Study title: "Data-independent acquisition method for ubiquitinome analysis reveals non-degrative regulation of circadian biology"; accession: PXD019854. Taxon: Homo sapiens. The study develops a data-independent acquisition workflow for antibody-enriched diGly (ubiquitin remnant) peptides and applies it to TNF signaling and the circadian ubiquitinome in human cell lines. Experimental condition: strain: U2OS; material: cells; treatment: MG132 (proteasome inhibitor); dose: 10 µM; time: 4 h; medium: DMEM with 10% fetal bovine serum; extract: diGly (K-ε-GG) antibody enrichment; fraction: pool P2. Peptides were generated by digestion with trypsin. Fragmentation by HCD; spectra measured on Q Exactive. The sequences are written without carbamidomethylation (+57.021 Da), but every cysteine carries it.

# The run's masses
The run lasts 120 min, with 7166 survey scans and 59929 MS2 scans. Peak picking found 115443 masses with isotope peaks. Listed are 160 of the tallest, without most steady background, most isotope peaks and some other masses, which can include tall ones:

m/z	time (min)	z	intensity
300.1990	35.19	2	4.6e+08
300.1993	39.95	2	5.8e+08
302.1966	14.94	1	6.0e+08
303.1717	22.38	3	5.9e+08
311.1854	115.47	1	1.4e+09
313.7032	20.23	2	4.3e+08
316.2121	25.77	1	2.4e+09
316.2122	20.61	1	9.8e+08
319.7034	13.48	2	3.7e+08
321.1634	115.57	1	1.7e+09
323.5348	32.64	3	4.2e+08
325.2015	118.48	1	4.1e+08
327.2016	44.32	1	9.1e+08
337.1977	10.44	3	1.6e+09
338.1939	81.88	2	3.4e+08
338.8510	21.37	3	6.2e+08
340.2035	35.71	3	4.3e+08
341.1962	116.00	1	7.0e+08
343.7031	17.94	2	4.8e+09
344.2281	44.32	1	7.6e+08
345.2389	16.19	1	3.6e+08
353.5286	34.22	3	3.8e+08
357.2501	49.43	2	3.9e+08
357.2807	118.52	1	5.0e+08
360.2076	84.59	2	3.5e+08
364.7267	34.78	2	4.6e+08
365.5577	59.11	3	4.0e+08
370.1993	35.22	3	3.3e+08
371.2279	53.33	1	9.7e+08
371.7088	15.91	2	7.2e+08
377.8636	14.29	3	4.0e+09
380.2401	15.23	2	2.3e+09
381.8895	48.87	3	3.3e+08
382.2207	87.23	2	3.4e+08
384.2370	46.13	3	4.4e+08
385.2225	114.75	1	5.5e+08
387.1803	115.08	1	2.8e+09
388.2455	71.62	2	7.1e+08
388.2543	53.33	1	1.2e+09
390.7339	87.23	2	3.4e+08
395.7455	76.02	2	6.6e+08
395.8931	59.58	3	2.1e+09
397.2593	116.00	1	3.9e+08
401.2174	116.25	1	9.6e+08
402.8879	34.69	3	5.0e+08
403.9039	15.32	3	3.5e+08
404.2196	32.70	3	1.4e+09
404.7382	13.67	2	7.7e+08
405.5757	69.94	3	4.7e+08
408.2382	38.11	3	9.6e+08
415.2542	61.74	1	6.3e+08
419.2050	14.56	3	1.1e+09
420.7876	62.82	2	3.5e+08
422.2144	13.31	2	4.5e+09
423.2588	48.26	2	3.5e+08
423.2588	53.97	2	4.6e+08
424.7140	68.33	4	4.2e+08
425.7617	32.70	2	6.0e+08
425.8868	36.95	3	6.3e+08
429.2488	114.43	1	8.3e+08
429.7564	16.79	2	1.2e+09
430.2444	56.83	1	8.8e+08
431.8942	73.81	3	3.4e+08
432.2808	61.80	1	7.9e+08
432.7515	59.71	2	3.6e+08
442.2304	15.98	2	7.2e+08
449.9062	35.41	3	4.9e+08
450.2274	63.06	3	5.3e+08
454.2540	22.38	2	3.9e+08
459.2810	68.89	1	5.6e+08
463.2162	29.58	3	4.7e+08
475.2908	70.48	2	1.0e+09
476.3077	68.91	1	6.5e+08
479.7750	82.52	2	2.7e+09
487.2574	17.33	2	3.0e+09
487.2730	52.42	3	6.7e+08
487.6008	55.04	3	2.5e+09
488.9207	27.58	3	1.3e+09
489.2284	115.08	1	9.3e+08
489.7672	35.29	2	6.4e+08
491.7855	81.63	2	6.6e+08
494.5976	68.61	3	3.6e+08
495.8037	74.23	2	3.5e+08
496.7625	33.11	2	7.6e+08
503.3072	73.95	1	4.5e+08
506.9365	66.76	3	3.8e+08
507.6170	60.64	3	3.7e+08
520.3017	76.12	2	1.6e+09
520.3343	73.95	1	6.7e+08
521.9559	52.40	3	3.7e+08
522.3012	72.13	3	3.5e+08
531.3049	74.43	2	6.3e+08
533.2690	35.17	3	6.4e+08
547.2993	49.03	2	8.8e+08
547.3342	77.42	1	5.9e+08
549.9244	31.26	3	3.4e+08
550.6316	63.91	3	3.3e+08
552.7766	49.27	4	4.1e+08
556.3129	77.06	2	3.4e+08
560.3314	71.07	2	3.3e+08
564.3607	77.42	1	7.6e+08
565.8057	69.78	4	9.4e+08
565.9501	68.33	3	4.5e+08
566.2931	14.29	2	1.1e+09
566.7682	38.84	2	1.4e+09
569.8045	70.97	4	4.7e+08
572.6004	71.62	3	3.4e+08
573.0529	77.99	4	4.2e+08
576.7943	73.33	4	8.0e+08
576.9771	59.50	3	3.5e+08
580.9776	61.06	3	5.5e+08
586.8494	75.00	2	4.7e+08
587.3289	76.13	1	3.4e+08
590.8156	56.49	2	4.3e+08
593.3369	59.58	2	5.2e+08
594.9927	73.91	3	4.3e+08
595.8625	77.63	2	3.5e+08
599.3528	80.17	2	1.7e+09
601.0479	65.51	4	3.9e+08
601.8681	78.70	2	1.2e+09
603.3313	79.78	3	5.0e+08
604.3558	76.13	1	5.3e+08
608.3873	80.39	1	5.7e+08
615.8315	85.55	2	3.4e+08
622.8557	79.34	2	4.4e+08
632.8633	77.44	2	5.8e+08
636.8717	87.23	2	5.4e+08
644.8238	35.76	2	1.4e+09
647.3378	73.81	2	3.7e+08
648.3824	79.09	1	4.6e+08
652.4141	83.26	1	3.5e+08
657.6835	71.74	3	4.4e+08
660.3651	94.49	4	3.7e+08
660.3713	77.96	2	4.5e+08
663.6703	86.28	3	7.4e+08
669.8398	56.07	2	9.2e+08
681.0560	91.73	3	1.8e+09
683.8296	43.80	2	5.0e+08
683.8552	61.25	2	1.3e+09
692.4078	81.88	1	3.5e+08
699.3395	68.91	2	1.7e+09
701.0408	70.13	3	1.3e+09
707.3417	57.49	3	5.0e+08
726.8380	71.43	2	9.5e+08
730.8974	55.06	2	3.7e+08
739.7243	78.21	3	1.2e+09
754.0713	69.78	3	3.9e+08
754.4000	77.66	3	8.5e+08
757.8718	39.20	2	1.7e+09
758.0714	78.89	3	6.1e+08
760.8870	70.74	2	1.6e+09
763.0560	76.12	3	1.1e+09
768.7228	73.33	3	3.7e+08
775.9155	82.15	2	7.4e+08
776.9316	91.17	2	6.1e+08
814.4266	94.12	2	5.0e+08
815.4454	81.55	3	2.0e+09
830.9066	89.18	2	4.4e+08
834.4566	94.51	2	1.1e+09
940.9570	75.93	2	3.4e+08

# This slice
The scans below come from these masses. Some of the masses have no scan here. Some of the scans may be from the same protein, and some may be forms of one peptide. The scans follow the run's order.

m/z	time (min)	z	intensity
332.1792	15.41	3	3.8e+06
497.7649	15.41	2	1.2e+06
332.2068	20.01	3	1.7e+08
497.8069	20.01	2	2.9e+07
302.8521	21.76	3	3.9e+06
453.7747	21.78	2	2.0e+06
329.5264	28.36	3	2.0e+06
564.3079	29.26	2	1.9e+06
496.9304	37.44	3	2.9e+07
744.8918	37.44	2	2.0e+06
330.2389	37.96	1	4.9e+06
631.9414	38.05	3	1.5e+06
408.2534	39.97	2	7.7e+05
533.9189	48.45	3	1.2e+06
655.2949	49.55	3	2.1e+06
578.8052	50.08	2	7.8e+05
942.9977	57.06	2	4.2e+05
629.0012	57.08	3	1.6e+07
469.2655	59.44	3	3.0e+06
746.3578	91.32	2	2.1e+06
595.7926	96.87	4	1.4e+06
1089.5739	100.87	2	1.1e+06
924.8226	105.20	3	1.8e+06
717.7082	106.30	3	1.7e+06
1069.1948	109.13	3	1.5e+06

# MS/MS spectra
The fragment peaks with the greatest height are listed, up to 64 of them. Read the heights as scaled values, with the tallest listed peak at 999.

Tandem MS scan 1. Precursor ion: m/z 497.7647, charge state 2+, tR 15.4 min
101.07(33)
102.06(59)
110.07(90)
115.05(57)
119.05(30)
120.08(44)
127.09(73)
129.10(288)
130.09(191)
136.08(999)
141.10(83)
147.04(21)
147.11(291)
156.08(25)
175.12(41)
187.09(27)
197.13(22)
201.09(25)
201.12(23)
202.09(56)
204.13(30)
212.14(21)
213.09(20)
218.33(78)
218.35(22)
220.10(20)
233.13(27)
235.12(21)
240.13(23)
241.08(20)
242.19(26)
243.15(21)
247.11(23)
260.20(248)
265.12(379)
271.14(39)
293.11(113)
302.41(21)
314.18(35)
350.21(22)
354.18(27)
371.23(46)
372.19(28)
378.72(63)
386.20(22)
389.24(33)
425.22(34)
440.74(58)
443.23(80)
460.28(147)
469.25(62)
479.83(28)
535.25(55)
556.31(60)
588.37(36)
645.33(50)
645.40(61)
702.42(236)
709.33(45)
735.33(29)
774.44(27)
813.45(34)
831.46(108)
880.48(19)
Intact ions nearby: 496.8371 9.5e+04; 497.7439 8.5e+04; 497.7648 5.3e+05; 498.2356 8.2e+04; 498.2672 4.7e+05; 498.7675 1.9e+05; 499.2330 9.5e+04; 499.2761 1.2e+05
Marked peaks: {"102.06": "E immonium", "129.10": "y1-H2O", "130.09": "y1-NH3", "136.08": "Y immonium", "147.11": "y1", "201.09": "int AE", "242.19": "y2-H2O", "260.20": "y2", "265.12": "a2", "293.11": "b2", "314.18": "int K(gg)A", "354.18": "int EK(gg)-H2O", "371.23": "y3-H2O", "372.19": "int EK(gg)", "389.24": "y3", "425.22": "int EK(gg)A-H2O", "443.23": "int EK(gg)A", "460.28": "y4", "535.25": "b3", "556.31": "int K(gg)AEI", "702.42": "y5", "735.33": "b5", "813.45": "y6-H2O", "831.46": "y6"}
Match: YEK(gg)AEIK
Match confidence: 99%

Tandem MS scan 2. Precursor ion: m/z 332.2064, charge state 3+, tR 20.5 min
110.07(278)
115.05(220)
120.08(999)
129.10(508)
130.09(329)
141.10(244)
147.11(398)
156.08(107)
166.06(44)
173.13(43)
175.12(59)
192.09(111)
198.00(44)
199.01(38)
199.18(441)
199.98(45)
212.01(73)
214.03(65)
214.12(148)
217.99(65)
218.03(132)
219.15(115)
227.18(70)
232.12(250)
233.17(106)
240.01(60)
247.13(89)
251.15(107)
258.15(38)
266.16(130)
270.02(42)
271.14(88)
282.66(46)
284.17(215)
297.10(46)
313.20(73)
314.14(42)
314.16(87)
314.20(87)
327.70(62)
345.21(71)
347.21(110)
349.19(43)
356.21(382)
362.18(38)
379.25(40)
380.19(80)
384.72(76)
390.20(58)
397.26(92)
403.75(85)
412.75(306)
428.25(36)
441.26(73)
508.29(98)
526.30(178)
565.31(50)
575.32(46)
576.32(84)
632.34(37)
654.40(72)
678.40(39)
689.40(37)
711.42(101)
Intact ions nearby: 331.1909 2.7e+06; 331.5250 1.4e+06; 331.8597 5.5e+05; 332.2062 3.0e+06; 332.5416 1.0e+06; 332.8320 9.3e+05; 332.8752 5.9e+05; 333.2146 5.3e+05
Marked peaks: {"110.07": "H immonium", "129.10": "y1-H2O", "130.09": "y1-NH3", "147.11": "y1", "199.18": "a2", "227.18": "b2", "266.16": "y2-H2O", "284.17": "y2", "356.21": "b3", "384.72": "y5^2", "441.26": "y6^2", "526.30": "y3"}
Match: IIELK(gg)HK
Match confidence: 85%
Lower-ranked matches: LLELK(gg)HK (confidence 10%)
Leucine and isoleucine cannot be told apart here.

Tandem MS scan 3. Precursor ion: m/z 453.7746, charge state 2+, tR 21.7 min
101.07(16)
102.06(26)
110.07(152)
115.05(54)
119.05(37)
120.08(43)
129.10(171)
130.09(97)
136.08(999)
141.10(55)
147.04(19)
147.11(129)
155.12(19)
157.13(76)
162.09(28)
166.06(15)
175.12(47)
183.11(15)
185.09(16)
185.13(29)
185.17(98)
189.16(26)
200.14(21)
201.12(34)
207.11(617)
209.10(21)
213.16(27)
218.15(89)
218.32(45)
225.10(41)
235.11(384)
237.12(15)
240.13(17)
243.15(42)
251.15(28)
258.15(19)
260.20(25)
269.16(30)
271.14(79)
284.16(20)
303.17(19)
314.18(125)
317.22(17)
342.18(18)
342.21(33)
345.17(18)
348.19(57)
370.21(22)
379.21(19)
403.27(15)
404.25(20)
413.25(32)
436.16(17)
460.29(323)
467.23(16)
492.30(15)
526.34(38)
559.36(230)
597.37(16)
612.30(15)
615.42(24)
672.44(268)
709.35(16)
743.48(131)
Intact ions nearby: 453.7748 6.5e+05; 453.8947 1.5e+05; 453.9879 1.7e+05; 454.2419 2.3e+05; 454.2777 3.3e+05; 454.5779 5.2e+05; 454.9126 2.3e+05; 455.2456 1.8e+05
Marked peaks: {"129.10": "y1-H2O", "130.09": "y1-NH3", "136.08": "Y immonium", "147.11": "y1", "157.13": "int AL-CO", "185.13": "int AL", "185.17": "int LV-CO", "200.14": "y2-H2O", "201.12": "y2-NH3", "207.11": "a2", "213.16": "int LV", "218.15": "y2", "235.11": "b2", "314.18": "int K(gg)A", "342.21": "int VK(gg)", "348.19": "b3", "413.25": "int VK(gg)A", "460.29": "y3", "526.34": "int ALVK(gg)", "559.36": "y4", "672.44": "y5", "743.48": "y6"}
Match: YALVK(gg)AK
Match confidence: 95%

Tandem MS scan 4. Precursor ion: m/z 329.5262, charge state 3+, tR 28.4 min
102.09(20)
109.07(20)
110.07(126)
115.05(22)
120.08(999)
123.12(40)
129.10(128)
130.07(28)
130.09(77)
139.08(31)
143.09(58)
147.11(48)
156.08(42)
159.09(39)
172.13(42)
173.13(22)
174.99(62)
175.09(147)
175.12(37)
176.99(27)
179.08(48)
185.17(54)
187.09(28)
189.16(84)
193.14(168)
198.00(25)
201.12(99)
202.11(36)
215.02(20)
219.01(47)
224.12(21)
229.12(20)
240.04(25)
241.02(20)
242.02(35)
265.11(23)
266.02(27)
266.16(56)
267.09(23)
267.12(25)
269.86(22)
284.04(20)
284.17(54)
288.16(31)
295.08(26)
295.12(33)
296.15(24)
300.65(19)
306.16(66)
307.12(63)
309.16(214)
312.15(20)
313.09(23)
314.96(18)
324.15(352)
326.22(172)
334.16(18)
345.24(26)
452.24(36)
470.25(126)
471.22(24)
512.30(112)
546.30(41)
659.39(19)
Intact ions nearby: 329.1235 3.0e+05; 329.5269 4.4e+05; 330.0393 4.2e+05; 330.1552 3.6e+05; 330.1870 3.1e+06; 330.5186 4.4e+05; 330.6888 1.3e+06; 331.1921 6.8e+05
Marked peaks: none
Match: unidentified

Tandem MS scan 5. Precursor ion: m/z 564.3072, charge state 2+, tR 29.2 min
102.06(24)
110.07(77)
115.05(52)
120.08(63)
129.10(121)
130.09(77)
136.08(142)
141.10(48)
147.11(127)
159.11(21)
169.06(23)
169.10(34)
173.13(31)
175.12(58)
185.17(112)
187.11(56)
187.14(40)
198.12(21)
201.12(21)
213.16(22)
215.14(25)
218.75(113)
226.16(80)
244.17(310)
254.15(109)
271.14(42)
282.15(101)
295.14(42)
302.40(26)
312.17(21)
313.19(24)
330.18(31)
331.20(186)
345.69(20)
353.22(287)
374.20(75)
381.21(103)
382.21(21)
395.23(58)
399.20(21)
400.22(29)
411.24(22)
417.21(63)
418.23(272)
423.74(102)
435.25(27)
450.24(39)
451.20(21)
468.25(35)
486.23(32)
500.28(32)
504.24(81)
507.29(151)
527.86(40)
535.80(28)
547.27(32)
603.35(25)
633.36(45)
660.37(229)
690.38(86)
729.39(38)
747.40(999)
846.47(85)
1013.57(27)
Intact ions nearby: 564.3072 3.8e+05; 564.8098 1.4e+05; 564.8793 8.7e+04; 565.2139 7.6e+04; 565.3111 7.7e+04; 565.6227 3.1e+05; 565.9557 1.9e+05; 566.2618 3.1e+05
Marked peaks: {"129.10": "y1-H2O", "130.09": "y1-NH3", "147.11": "y1", "159.11": "int VS-CO", "169.06": "b2", "169.10": "int VS-H2O", "185.17": "int LV-CO", "187.11": "int VS", "213.16": "int LV", "226.16": "y2-H2O", "244.17": "y2", "254.15": "a3", "282.15": "b3", "312.17": "int SK(gg)-H2O", "313.19": "y3-H2O", "330.18": "int SK(gg)", "331.20": "y3", "353.22": "a4", "374.20": "y6^2", "381.21": "b4", "399.20": "int SK(gg)S-H2O", "400.22": "y4-H2O", "417.21": "int SK(gg)S", "418.23": "y4", "423.74": "y7^2", "450.24": "b5-H2O", "468.25": "b5", "504.24": "int SK(gg)SS", "660.37": "y5", "729.39": "y6-H2O", "747.40": "y6", "846.47": "y7"}
Match: (pyro)-QGLVSK(gg)SSPK
Match confidence: 99%

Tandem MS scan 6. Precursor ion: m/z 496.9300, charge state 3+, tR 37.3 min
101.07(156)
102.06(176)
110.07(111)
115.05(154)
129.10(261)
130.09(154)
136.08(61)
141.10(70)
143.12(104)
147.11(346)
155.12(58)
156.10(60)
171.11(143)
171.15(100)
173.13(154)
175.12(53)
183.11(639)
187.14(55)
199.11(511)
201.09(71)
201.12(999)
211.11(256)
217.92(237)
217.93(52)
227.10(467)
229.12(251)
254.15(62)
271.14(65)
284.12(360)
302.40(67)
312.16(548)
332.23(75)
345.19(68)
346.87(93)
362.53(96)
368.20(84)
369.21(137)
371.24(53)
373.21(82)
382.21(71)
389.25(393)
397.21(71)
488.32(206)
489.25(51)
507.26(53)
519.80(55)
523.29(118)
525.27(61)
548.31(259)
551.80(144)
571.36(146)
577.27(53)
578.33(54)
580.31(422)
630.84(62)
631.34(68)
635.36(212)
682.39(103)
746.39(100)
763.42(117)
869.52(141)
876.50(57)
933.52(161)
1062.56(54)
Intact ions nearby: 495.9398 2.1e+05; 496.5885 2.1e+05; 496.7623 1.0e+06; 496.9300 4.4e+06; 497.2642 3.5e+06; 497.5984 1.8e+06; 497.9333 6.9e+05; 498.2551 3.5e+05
Marked peaks: {"101.07": "Q immonium", "102.06": "a1", "129.10": "y1-H2O", "130.09": "y1-NH3", "143.12": "int GL-CO", "147.11": "y1", "171.11": "int GL", "199.11": "int TP", "201.12": "a2", "211.11": "b2-H2O", "227.10": "int PE", "229.12": "b2", "284.12": "int PEG", "312.16": "b3-H2O", "371.24": "y2-H2O", "382.21": "y5^2", "389.25": "y2", "397.21": "int PEGL", "488.32": "y3", "489.25": "int M(ox)VK(gg)", "525.27": "int PEGLQ", "548.31": "y9-CH4SO^2", "571.36": "y4-CH4SO", "580.31": "y9^2", "630.84": "y10^2", "631.34": "y10^2 iso1", "635.36": "y4", "746.39": "y5-NH3", "763.42": "y5", "869.52": "y7-CH4SO", "876.50": "y6", "933.52": "y7", "1062.56": "y8"}
Match: EVTPEGLQM(ox)VK(gg)K
Match confidence: 99%

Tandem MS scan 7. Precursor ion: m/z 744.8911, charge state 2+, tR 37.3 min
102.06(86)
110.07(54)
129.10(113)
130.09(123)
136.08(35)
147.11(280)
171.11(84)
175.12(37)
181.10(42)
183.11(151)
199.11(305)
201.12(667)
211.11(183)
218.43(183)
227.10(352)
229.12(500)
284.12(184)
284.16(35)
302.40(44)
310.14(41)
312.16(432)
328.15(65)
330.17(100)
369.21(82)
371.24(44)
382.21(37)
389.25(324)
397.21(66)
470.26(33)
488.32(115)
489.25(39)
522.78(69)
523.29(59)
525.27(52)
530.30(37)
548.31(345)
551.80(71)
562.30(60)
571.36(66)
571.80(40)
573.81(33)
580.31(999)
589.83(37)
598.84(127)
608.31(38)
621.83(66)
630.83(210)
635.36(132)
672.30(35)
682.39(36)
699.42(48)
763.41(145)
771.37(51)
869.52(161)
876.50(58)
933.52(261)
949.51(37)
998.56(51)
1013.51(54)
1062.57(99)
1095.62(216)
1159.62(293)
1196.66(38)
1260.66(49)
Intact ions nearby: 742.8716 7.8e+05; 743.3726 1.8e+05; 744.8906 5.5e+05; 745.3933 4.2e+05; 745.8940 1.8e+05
Same neutral mass as scan 6, at another charge and at about the same time. The peaks in common include scan 6's y3, y4, y5, y6, y7, y8, y9^2 and y10^2.
Marked peaks: {"102.06": "a1", "129.10": "y1-H2O", "130.09": "y1-NH3", "147.11": "y1", "171.11": "int GL", "181.10": "int TP-H2O", "199.11": "int TP", "201.12": "a2", "211.11": "b2-H2O", "227.10": "int PE", "229.12": "b2", "284.12": "int PEG", "310.14": "int TPE-H2O", "312.16": "b3-H2O", "328.15": "int TPE", "330.17": "b3", "371.24": "y2-H2O", "389.25": "y2", "397.21": "int PEGL", "488.32": "y3", "489.25": "int M(ox)VK(gg)", "522.78": "y8-H2O^2", "525.27": "int PEGLQ", "548.31": "y9-CH4SO^2", "571.36": "y4-CH4SO", "571.80": "y9-NH3^2", "580.31": "y9^2", "598.84": "y10-CH4SO^2", "621.83": "y10-H2O^2", "630.83": "y10^2", "635.36": "y4", "672.30": "int PEGLQM(ox)", "699.42": "y5-CH4SO", "763.41": "y5", "869.52": "y7-CH4SO", "876.50": "y6", "933.52": "y7", "998.56": "y8-CH4SO", "1062.57": "y8", "1095.62": "y9-CH4SO", "1159.62": "y9", "1196.66": "y10-CH4SO", "1260.66": "y10"}
Match: EVTPEGLQM(ox)VK(gg)K
Match confidence: 99%

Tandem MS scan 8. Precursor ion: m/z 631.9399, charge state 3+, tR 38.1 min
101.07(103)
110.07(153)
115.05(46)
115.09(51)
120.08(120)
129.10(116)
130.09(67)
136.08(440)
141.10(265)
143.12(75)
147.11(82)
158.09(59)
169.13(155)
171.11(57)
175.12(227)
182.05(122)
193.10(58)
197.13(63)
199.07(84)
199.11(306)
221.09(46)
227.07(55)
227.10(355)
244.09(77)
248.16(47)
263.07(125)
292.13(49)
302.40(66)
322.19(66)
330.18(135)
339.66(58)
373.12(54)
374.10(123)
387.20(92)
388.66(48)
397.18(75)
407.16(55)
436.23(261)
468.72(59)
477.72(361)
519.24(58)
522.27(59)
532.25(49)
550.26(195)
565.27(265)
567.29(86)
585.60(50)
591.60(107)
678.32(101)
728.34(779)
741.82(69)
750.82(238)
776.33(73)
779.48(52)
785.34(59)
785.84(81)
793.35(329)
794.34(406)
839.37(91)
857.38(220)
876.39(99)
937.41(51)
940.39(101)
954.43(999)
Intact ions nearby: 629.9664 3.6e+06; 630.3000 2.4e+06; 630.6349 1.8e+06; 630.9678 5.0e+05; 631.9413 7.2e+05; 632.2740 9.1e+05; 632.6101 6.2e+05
Marked peaks: {"101.07": "Q immonium", "120.08": "F immonium", "136.08": "Y immonium", "158.09": "y1-NH3", "175.12": "y1", "193.10": "int GY-CO", "199.11": "int PE-CO", "221.09": "int GY", "227.10": "int PE", "244.09": "int QD", "263.07": "int DM(ox)", "292.13": "int YQ", "322.19": "y2", "330.18": "b2", "339.66": "b5^2", "387.20": "b3", "388.66": "b6-NH3^2", "397.18": "b6^2", "407.16": "int YQD", "436.23": "y3", "468.72": "y7-H2O^2", "477.72": "y7^2", "522.27": "a4", "532.25": "b4-H2O", "550.26": "b4", "565.27": "y4", "678.32": "b5", "728.34": "y5", "776.33": "b6-NH3", "793.35": "b6", "839.37": "y6-H2O", "857.38": "y6", "876.39": "b7-CH4SO", "937.41": "y7-NH3", "940.39": "b7", "954.43": "y7"}
Match: K(gg)SGYQDM(ox)PEYENFR
Match confidence: 99%

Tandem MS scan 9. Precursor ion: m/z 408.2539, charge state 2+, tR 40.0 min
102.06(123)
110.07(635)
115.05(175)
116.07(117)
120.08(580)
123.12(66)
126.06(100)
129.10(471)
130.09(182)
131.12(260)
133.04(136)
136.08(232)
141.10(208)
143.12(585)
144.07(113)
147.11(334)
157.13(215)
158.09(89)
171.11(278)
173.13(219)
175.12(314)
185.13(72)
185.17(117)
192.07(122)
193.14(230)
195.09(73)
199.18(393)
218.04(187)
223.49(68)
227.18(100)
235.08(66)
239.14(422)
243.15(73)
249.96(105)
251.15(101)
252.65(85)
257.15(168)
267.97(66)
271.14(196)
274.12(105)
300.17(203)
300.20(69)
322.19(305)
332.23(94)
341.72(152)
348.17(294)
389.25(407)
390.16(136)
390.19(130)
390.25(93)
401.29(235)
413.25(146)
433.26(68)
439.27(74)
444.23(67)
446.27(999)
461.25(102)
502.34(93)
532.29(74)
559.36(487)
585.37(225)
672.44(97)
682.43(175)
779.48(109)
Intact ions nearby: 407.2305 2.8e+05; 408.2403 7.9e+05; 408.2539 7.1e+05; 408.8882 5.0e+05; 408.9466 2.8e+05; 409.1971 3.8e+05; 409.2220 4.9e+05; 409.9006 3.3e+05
Marked peaks: none
Match: no reliable match

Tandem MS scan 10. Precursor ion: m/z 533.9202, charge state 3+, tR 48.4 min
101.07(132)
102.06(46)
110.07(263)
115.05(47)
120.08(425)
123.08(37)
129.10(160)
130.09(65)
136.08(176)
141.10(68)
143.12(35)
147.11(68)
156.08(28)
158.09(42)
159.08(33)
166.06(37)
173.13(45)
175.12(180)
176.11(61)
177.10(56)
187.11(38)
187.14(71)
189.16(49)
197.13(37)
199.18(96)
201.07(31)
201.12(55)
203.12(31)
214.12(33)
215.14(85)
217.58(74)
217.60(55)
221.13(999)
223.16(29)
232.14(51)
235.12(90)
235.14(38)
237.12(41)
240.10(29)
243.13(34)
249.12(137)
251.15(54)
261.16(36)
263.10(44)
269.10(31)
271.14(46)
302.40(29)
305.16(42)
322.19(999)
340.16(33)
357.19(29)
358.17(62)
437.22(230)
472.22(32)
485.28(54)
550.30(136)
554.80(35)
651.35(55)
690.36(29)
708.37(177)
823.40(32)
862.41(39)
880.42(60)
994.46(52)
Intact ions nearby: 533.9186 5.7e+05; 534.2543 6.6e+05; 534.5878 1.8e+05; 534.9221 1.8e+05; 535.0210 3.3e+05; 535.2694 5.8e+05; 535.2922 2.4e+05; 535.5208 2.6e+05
Marked peaks: {"120.08": "F immonium", "158.09": "y1-NH3", "159.08": "int GT", "175.12": "y1", "187.14": "int TI-CO", "197.13": "int TI-H2O", "215.14": "int TI", "221.13": "a2", "249.12": "b2", "263.10": "int FD", "305.16": "y2-NH3", "322.19": "y2", "357.19": "int K(gg)N", "358.17": "int DK(gg)", "437.22": "y3", "472.22": "int DK(gg)N", "550.30": "y4", "651.35": "y5", "690.36": "y6-H2O", "708.37": "y6", "823.40": "y7", "862.41": "y8-H2O", "880.42": "y8", "994.46": "y9"}
Match: TFDK(gg)NGDGTIDFR
Match confidence: 99%

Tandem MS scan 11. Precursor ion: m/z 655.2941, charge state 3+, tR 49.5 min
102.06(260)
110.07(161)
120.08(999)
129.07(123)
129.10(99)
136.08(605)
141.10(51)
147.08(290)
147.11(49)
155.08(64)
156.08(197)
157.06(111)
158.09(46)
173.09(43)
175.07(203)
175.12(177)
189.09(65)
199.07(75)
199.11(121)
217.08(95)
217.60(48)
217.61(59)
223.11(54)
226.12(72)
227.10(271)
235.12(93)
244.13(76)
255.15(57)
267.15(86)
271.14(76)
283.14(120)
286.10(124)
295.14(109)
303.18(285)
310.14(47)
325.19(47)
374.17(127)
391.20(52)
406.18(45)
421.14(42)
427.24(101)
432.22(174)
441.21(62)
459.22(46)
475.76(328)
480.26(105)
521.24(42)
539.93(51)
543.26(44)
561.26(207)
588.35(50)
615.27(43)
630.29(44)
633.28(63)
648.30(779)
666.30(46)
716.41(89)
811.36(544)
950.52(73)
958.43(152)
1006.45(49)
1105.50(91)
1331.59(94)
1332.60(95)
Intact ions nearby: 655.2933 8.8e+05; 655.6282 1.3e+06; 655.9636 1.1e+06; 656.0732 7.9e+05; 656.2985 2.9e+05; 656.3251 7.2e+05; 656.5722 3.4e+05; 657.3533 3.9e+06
Marked peaks: {"102.06": "E immonium", "120.08": "F immonium", "136.08": "Y immonium", "147.08": "a2", "157.06": "b2-H2O", "158.09": "y1-NH3", "175.07": "b2", "175.12": "y1", "189.09": "int SE-CO", "199.07": "int SE-H2O", "199.11": "int PE-CO", "217.08": "int SE", "227.10": "int PE", "286.10": "b3-H2O", "303.18": "y2", "374.17": "int PEF", "406.18": "y6^2", "432.22": "y3", "441.21": "int ESK(gg)-H2O", "459.22": "int ESK(gg)", "521.24": "int PEFF", "543.26": "y4-H2O", "561.26": "y4", "615.27": "b5-H2O", "630.29": "y5-H2O", "633.28": "b5", "648.30": "y5", "666.30": "y10^2", "811.36": "y6", "958.43": "y7", "1006.45": "b8", "1105.50": "y8", "1331.59": "y10", "1332.60": "y10 iso1"}
Match: SSESK(gg)PEFFYSEEQR
Match confidence: 99%

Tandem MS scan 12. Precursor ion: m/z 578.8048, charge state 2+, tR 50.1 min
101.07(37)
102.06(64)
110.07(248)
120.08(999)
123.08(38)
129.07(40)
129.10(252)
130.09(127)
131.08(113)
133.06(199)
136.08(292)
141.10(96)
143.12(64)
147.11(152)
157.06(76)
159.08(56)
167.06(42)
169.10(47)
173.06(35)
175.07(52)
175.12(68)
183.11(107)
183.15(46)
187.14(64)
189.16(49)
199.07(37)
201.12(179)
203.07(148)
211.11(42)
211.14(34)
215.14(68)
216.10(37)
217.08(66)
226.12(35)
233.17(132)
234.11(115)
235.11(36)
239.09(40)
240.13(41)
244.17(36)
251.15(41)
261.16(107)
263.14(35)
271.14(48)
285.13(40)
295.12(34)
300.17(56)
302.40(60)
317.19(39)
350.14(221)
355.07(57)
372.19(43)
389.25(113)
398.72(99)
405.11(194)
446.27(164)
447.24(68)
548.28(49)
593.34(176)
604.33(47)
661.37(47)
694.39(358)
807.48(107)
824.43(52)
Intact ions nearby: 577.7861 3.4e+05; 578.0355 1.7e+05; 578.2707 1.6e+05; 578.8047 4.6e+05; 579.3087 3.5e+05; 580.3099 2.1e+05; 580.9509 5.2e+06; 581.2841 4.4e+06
Marked peaks: {"120.08": "F immonium", "129.10": "y1-H2O", "130.09": "y1-NH3", "147.11": "y1", "175.07": "a2", "203.07": "b2", "350.14": "b3", "389.25": "y2", "446.27": "y3", "447.24": "int FGK(gg)", "548.28": "int TFGK(gg)", "593.34": "y4", "694.39": "y5", "807.48": "y6"}
Match: SDFITFGK(gg)K
Match confidence: 99%

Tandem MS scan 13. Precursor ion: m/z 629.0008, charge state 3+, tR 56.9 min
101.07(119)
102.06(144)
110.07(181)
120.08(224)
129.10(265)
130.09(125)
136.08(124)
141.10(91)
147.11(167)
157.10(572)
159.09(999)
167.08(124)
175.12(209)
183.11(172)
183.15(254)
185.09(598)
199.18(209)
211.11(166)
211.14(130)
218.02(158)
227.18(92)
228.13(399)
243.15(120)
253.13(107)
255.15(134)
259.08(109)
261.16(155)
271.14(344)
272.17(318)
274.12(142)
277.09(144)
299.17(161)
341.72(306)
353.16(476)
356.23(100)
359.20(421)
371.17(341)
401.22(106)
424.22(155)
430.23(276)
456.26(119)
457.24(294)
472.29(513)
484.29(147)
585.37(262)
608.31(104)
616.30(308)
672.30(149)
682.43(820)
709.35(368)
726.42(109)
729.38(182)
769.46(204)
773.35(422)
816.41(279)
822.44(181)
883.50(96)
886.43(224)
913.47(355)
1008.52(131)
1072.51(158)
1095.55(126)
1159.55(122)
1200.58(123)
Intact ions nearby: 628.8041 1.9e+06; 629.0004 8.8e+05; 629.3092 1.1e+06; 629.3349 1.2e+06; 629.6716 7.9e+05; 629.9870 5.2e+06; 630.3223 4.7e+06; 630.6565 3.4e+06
Marked peaks: {"101.07": "Q immonium", "102.06": "E immonium", "175.12": "y1", "228.13": "y4-NH3^2", "255.15": "y2-NH3", "272.17": "y2", "341.72": "y6^2", "356.23": "b2", "359.20": "y3", "472.29": "y4", "484.29": "b3", "585.37": "y5", "682.43": "y6", "726.42": "b5", "769.46": "y7", "883.50": "y8"}
Match: LK(gg)QLEM(ox)ENSPLLSPR
Match confidence: 99%

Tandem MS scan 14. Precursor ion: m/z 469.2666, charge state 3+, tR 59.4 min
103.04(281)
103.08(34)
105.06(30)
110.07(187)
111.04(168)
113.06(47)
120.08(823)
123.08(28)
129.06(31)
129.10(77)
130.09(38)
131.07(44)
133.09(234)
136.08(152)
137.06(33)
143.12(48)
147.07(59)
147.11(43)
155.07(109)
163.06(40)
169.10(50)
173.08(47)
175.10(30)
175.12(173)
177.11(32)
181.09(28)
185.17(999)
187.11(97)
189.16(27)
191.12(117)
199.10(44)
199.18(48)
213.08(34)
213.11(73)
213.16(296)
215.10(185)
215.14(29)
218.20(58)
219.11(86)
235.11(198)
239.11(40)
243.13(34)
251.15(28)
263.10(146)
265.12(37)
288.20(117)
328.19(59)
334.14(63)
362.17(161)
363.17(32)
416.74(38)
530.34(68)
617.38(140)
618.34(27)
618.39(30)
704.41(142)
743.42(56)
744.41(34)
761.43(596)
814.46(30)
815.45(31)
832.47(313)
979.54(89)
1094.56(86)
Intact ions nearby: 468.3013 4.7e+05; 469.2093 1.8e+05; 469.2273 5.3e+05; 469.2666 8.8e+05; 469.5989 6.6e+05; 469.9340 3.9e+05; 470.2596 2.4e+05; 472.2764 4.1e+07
Marked peaks: {"120.08": "F immonium", "175.12": "y1", "185.17": "a2", "187.11": "int VD-CO", "191.12": "int FA-CO", "213.16": "b2", "215.10": "int VD", "219.11": "int FA", "235.11": "int DF-CO", "263.10": "int DF", "288.20": "y2", "328.19": "int IVD", "334.14": "int DFA", "362.17": "int VDF", "416.74": "y7^2", "530.34": "y3", "617.38": "y4", "704.41": "y5", "743.42": "y6-H2O", "761.43": "y6", "814.46": "y7-H2O", "832.47": "y7", "979.54": "y8", "1094.56": "y9"}
Match: VIVDFAGSSK(gg)LR
Match confidence: 99%

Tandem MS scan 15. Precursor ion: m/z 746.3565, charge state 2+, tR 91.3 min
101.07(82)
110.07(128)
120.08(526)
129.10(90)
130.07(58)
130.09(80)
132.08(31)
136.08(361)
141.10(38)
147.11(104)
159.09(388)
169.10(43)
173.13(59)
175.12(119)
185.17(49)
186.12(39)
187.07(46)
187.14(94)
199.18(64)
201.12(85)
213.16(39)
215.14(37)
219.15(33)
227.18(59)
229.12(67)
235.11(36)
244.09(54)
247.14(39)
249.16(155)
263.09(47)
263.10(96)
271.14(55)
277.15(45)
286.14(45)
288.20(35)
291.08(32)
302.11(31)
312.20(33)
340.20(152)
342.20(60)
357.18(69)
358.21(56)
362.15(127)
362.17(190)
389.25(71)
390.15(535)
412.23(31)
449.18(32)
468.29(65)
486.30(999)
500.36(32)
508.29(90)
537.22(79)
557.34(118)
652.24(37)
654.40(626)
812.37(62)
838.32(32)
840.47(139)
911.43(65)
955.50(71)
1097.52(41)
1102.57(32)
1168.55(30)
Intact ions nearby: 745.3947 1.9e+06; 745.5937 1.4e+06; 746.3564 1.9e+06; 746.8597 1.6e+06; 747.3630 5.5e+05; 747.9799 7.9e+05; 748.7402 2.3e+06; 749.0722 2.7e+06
Marked peaks: none
Match: no confident match

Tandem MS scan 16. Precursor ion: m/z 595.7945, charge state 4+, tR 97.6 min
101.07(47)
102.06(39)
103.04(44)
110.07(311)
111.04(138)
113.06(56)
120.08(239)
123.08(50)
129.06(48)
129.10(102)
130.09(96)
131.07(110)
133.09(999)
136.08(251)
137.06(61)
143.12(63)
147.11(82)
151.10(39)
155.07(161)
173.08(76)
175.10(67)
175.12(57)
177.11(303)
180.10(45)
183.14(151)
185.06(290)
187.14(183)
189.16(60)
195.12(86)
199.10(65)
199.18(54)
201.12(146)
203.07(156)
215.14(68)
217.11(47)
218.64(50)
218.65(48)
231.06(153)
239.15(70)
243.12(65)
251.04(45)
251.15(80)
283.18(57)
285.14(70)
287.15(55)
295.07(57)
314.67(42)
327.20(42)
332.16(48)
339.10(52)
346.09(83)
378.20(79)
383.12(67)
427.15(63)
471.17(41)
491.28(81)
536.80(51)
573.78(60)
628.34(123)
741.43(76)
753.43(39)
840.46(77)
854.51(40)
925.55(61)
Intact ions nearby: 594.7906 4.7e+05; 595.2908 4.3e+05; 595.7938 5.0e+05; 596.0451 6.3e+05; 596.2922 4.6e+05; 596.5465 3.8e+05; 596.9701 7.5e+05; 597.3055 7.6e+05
Marked peaks: {"110.07": "H immonium", "120.08": "F immonium", "129.10": "y1-H2O", "130.09": "y1-NH3", "136.08": "Y immonium", "147.11": "y1", "203.07": "a2", "231.06": "b2", "314.67": "y6^2", "332.16": "int IM(ox)A", "346.09": "b3", "378.20": "y4", "491.28": "y5", "536.80": "y10^2", "628.34": "y6", "741.43": "y7", "854.51": "y8", "925.55": "y9"}
Match: DDDLFHSYTTIM(ox)ALIHLGSSK
Match confidence: 99%

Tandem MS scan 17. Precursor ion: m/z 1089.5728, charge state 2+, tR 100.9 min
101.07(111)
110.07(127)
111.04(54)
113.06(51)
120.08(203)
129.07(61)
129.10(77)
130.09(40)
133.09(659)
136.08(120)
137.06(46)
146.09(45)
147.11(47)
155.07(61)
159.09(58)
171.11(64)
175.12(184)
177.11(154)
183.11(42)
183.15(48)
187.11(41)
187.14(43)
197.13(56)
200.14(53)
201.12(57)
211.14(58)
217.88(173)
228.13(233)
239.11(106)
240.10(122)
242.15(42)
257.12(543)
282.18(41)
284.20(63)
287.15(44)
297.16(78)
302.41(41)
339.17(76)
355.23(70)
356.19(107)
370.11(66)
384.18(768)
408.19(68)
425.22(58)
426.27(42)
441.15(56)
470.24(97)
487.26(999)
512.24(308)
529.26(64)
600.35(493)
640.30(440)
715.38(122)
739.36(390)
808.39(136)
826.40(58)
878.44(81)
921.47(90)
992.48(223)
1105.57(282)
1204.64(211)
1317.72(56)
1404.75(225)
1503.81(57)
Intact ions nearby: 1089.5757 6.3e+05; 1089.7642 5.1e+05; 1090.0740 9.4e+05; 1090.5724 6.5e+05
Marked peaks: none
Match: not identified

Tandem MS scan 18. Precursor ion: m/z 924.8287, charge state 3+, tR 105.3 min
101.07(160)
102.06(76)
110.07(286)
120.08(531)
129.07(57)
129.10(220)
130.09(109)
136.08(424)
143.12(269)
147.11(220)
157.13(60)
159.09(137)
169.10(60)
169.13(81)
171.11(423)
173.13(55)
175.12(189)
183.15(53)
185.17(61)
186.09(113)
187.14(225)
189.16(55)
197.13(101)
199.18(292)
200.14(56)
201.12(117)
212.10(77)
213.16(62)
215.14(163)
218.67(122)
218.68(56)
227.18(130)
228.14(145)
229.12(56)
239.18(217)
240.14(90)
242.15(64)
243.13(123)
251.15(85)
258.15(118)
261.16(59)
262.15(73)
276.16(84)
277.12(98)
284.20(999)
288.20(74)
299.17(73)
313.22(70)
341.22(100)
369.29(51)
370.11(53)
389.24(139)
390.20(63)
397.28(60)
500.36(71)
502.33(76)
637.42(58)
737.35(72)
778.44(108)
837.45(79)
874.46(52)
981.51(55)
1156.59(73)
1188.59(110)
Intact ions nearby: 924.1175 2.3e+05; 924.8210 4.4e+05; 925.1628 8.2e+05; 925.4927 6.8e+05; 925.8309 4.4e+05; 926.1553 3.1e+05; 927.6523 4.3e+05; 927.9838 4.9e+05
Marked peaks: {"101.07": "Q immonium", "102.06": "E immonium", "110.07": "H immonium", "120.08": "F immonium", "129.10": "y1-H2O", "130.09": "y1-NH3", "143.12": "a2", "147.11": "y1", "171.11": "b2", "186.09": "int GQ", "199.18": "int LL-CO", "201.12": "int EV-CO", "215.14": "int EI-CO", "227.18": "int LL", "229.12": "int EV", "243.13": "int EI", "258.15": "y2-H2O", "261.16": "int IF", "276.16": "y2", "277.12": "int FE", "284.20": "b3", "299.17": "int IGQ", "369.29": "a4", "389.24": "y3", "390.20": "int IFE", "397.28": "b4", "502.33": "y4", "778.44": "y6", "1156.59": "y21-CH4SO^2", "1188.59": "y21^2"}
Match: GLLIGQTEVDIM(ox)SHATQAIFEILEK
Match confidence: 85%
Lower-ranked matches: something unlisted (confidence 15%)

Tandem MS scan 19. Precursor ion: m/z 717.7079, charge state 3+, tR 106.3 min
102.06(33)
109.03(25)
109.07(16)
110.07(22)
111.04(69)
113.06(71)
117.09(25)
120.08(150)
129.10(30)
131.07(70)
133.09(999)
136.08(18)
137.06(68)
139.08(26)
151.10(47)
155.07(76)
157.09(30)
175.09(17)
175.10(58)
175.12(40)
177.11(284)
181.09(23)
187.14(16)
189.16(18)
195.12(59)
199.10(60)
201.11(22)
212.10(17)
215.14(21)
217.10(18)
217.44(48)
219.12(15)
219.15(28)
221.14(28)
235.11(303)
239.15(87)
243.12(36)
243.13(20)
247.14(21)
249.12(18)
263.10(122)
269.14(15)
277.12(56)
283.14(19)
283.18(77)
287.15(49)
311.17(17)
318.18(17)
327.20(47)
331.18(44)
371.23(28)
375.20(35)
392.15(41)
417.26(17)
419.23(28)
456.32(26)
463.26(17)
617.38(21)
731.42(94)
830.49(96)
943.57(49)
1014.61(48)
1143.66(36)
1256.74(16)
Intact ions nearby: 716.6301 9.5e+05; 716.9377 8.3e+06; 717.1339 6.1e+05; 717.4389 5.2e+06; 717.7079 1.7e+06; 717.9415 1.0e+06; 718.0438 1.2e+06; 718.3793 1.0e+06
Marked peaks: {"102.06": "E immonium", "120.08": "F immonium", "175.12": "y1", "235.11": "a2", "263.10": "b2", "327.20": "int IVN", "375.20": "int AGVF", "392.15": "b3", "417.26": "y2", "617.38": "y4", "731.42": "y5", "830.49": "y6", "943.57": "y7", "1014.61": "y8", "1143.66": "y9", "1256.74": "y10"}
Match: DFEAGVFELEAIVNSIK(gg)R
Match confidence: 99%

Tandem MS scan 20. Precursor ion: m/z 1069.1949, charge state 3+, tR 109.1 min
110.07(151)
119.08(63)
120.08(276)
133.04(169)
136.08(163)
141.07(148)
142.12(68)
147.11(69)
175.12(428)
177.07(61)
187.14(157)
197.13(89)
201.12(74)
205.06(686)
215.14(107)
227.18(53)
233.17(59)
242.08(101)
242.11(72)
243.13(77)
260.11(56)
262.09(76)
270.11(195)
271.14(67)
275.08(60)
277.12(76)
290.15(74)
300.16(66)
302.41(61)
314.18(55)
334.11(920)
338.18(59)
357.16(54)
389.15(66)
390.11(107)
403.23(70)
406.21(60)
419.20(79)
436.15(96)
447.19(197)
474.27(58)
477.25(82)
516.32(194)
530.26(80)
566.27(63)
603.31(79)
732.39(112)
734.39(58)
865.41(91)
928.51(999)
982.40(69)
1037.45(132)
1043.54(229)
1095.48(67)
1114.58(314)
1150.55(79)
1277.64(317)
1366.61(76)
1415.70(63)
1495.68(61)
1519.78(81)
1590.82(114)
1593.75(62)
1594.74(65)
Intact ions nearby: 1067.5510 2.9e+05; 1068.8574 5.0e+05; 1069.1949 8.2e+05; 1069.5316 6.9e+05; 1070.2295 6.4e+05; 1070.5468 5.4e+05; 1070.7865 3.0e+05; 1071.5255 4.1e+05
Marked peaks: {"120.08": "F immonium", "133.04": "C(cam) immonium", "136.08": "Y immonium", "141.07": "b2-CH4SO", "175.12": "y1", "177.07": "a2", "197.13": "int PV", "201.12": "int SL", "205.06": "b2", "215.14": "int EL-CO", "227.18": "int LL", "243.13": "int EL", "260.11": "int CV", "270.11": "b3-CH4SO", "277.12": "int FE", "290.15": "y2", "300.16": "int GEL", "314.18": "int AK(gg)", "334.11": "b3", "389.15": "int ECV", "403.23": "y3", "406.21": "int K(gg)Y", "419.20": "a4", "447.19": "b4", "477.25": "int AK(gg)Y", "516.32": "y4", "530.26": "b5-CH4SO", "732.39": "y6", "928.51": "y8", "982.40": "b8", "1043.54": "y9", "1095.48": "b9", "1114.58": "y10", "1277.64": "y11", "1519.78": "y12", "1590.82": "y13"}
Match: M(ox)GELFECVLFTASLAK(gg)YADPVTDLLDR with an M+1 precursor
Match confidence: 99%

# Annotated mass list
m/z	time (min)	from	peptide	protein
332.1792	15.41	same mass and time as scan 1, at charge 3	YEK(gg)AEIK	EPCAM
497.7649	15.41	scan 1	YEK(gg)AEIK	EPCAM
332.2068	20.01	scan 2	IIELK(gg)HK	EPCAM (or a close relative)
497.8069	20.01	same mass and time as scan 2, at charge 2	IIELK(gg)HK	EPCAM (or a close relative)
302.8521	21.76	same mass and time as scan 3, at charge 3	YALVK(gg)AK	FAM83G
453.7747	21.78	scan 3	YALVK(gg)AK	FAM83G
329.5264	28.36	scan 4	unknown	-
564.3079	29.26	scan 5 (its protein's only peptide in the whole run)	(pyro)-QGLVSK(gg)SSPK	CTDSP2 (rests on one peptide)
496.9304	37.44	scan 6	EVTPEGLQM(ox)VK(gg)K	PAICS
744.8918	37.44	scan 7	EVTPEGLQM(ox)VK(gg)K	PAICS
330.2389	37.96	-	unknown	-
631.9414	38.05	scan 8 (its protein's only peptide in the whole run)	K(gg)SGYQDM(ox)PEYENFR	SEC23A (rests on one peptide)
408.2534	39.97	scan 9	unknown	-
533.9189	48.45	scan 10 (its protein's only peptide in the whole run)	TFDK(gg)NGDGTIDFR	HPCAL4 (or a close relative) (rests on one peptide)
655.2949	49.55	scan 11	SSESK(gg)PEFFYSEEQR	FAM83G
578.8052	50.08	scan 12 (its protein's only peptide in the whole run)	SDFITFGK(gg)K	PCDHAC2 (or a close relative) (rests on one peptide)
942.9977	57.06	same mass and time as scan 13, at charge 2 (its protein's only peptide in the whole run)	LK(gg)QLEM(ox)ENSPLLSPR	EPB41L5 (rests on one peptide)
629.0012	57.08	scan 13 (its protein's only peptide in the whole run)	LK(gg)QLEM(ox)ENSPLLSPR	EPB41L5 (rests on one peptide)
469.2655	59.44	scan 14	VIVDFAGSSK(gg)LR	APTX
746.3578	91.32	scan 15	unknown	-
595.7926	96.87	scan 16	DDDLFHSYTTIM(ox)ALIHLGSSK	FBXO22
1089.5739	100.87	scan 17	unknown	-
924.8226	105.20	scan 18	GLLIGQTEVDIM(ox)SHATQAIFEILEK	PAICS
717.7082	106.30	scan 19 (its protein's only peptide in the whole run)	DFEAGVFELEAIVNSIK(gg)R	TLR3 (rests on one peptide)
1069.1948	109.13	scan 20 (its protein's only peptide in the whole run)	M(ox)GELFECVLFTASLAK(gg)YADPVTDLLDR with an M+1 precursor	CTDSP2 (rests on one peptide)

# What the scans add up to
- Scans 1 and 2: 2 peptides of Epithelial cell adhesion molecule (EPCAM, P16422). These scans cover residues 145-151 and 297-303 of its 314 residues. 1 of the peptides could also come from a close relative.
- Scans 3 and 11: 2 peptides of Protein FAM83G (FAM83G, A6ND36). These scans cover residues 18-32 and 349-355 of its 823 residues.
- Scans 5 and 20: 2 peptides of Carboxy-terminal domain RNA polymerase II polypeptide A small phosphatase 2 (CTDSP2, O14595). These scans cover residues 21-30 and 153-179 of its 271 residues.
- Scans 6, 7 and 18: 2 peptides of Bifunctional phosphoribosylaminoimidazole carboxylase/phosphoribosylaminoimidazole succinocarboxamide synthetase (PAICS, P22234). These scans cover residues 154-178 and 236-247 of its 425 residues.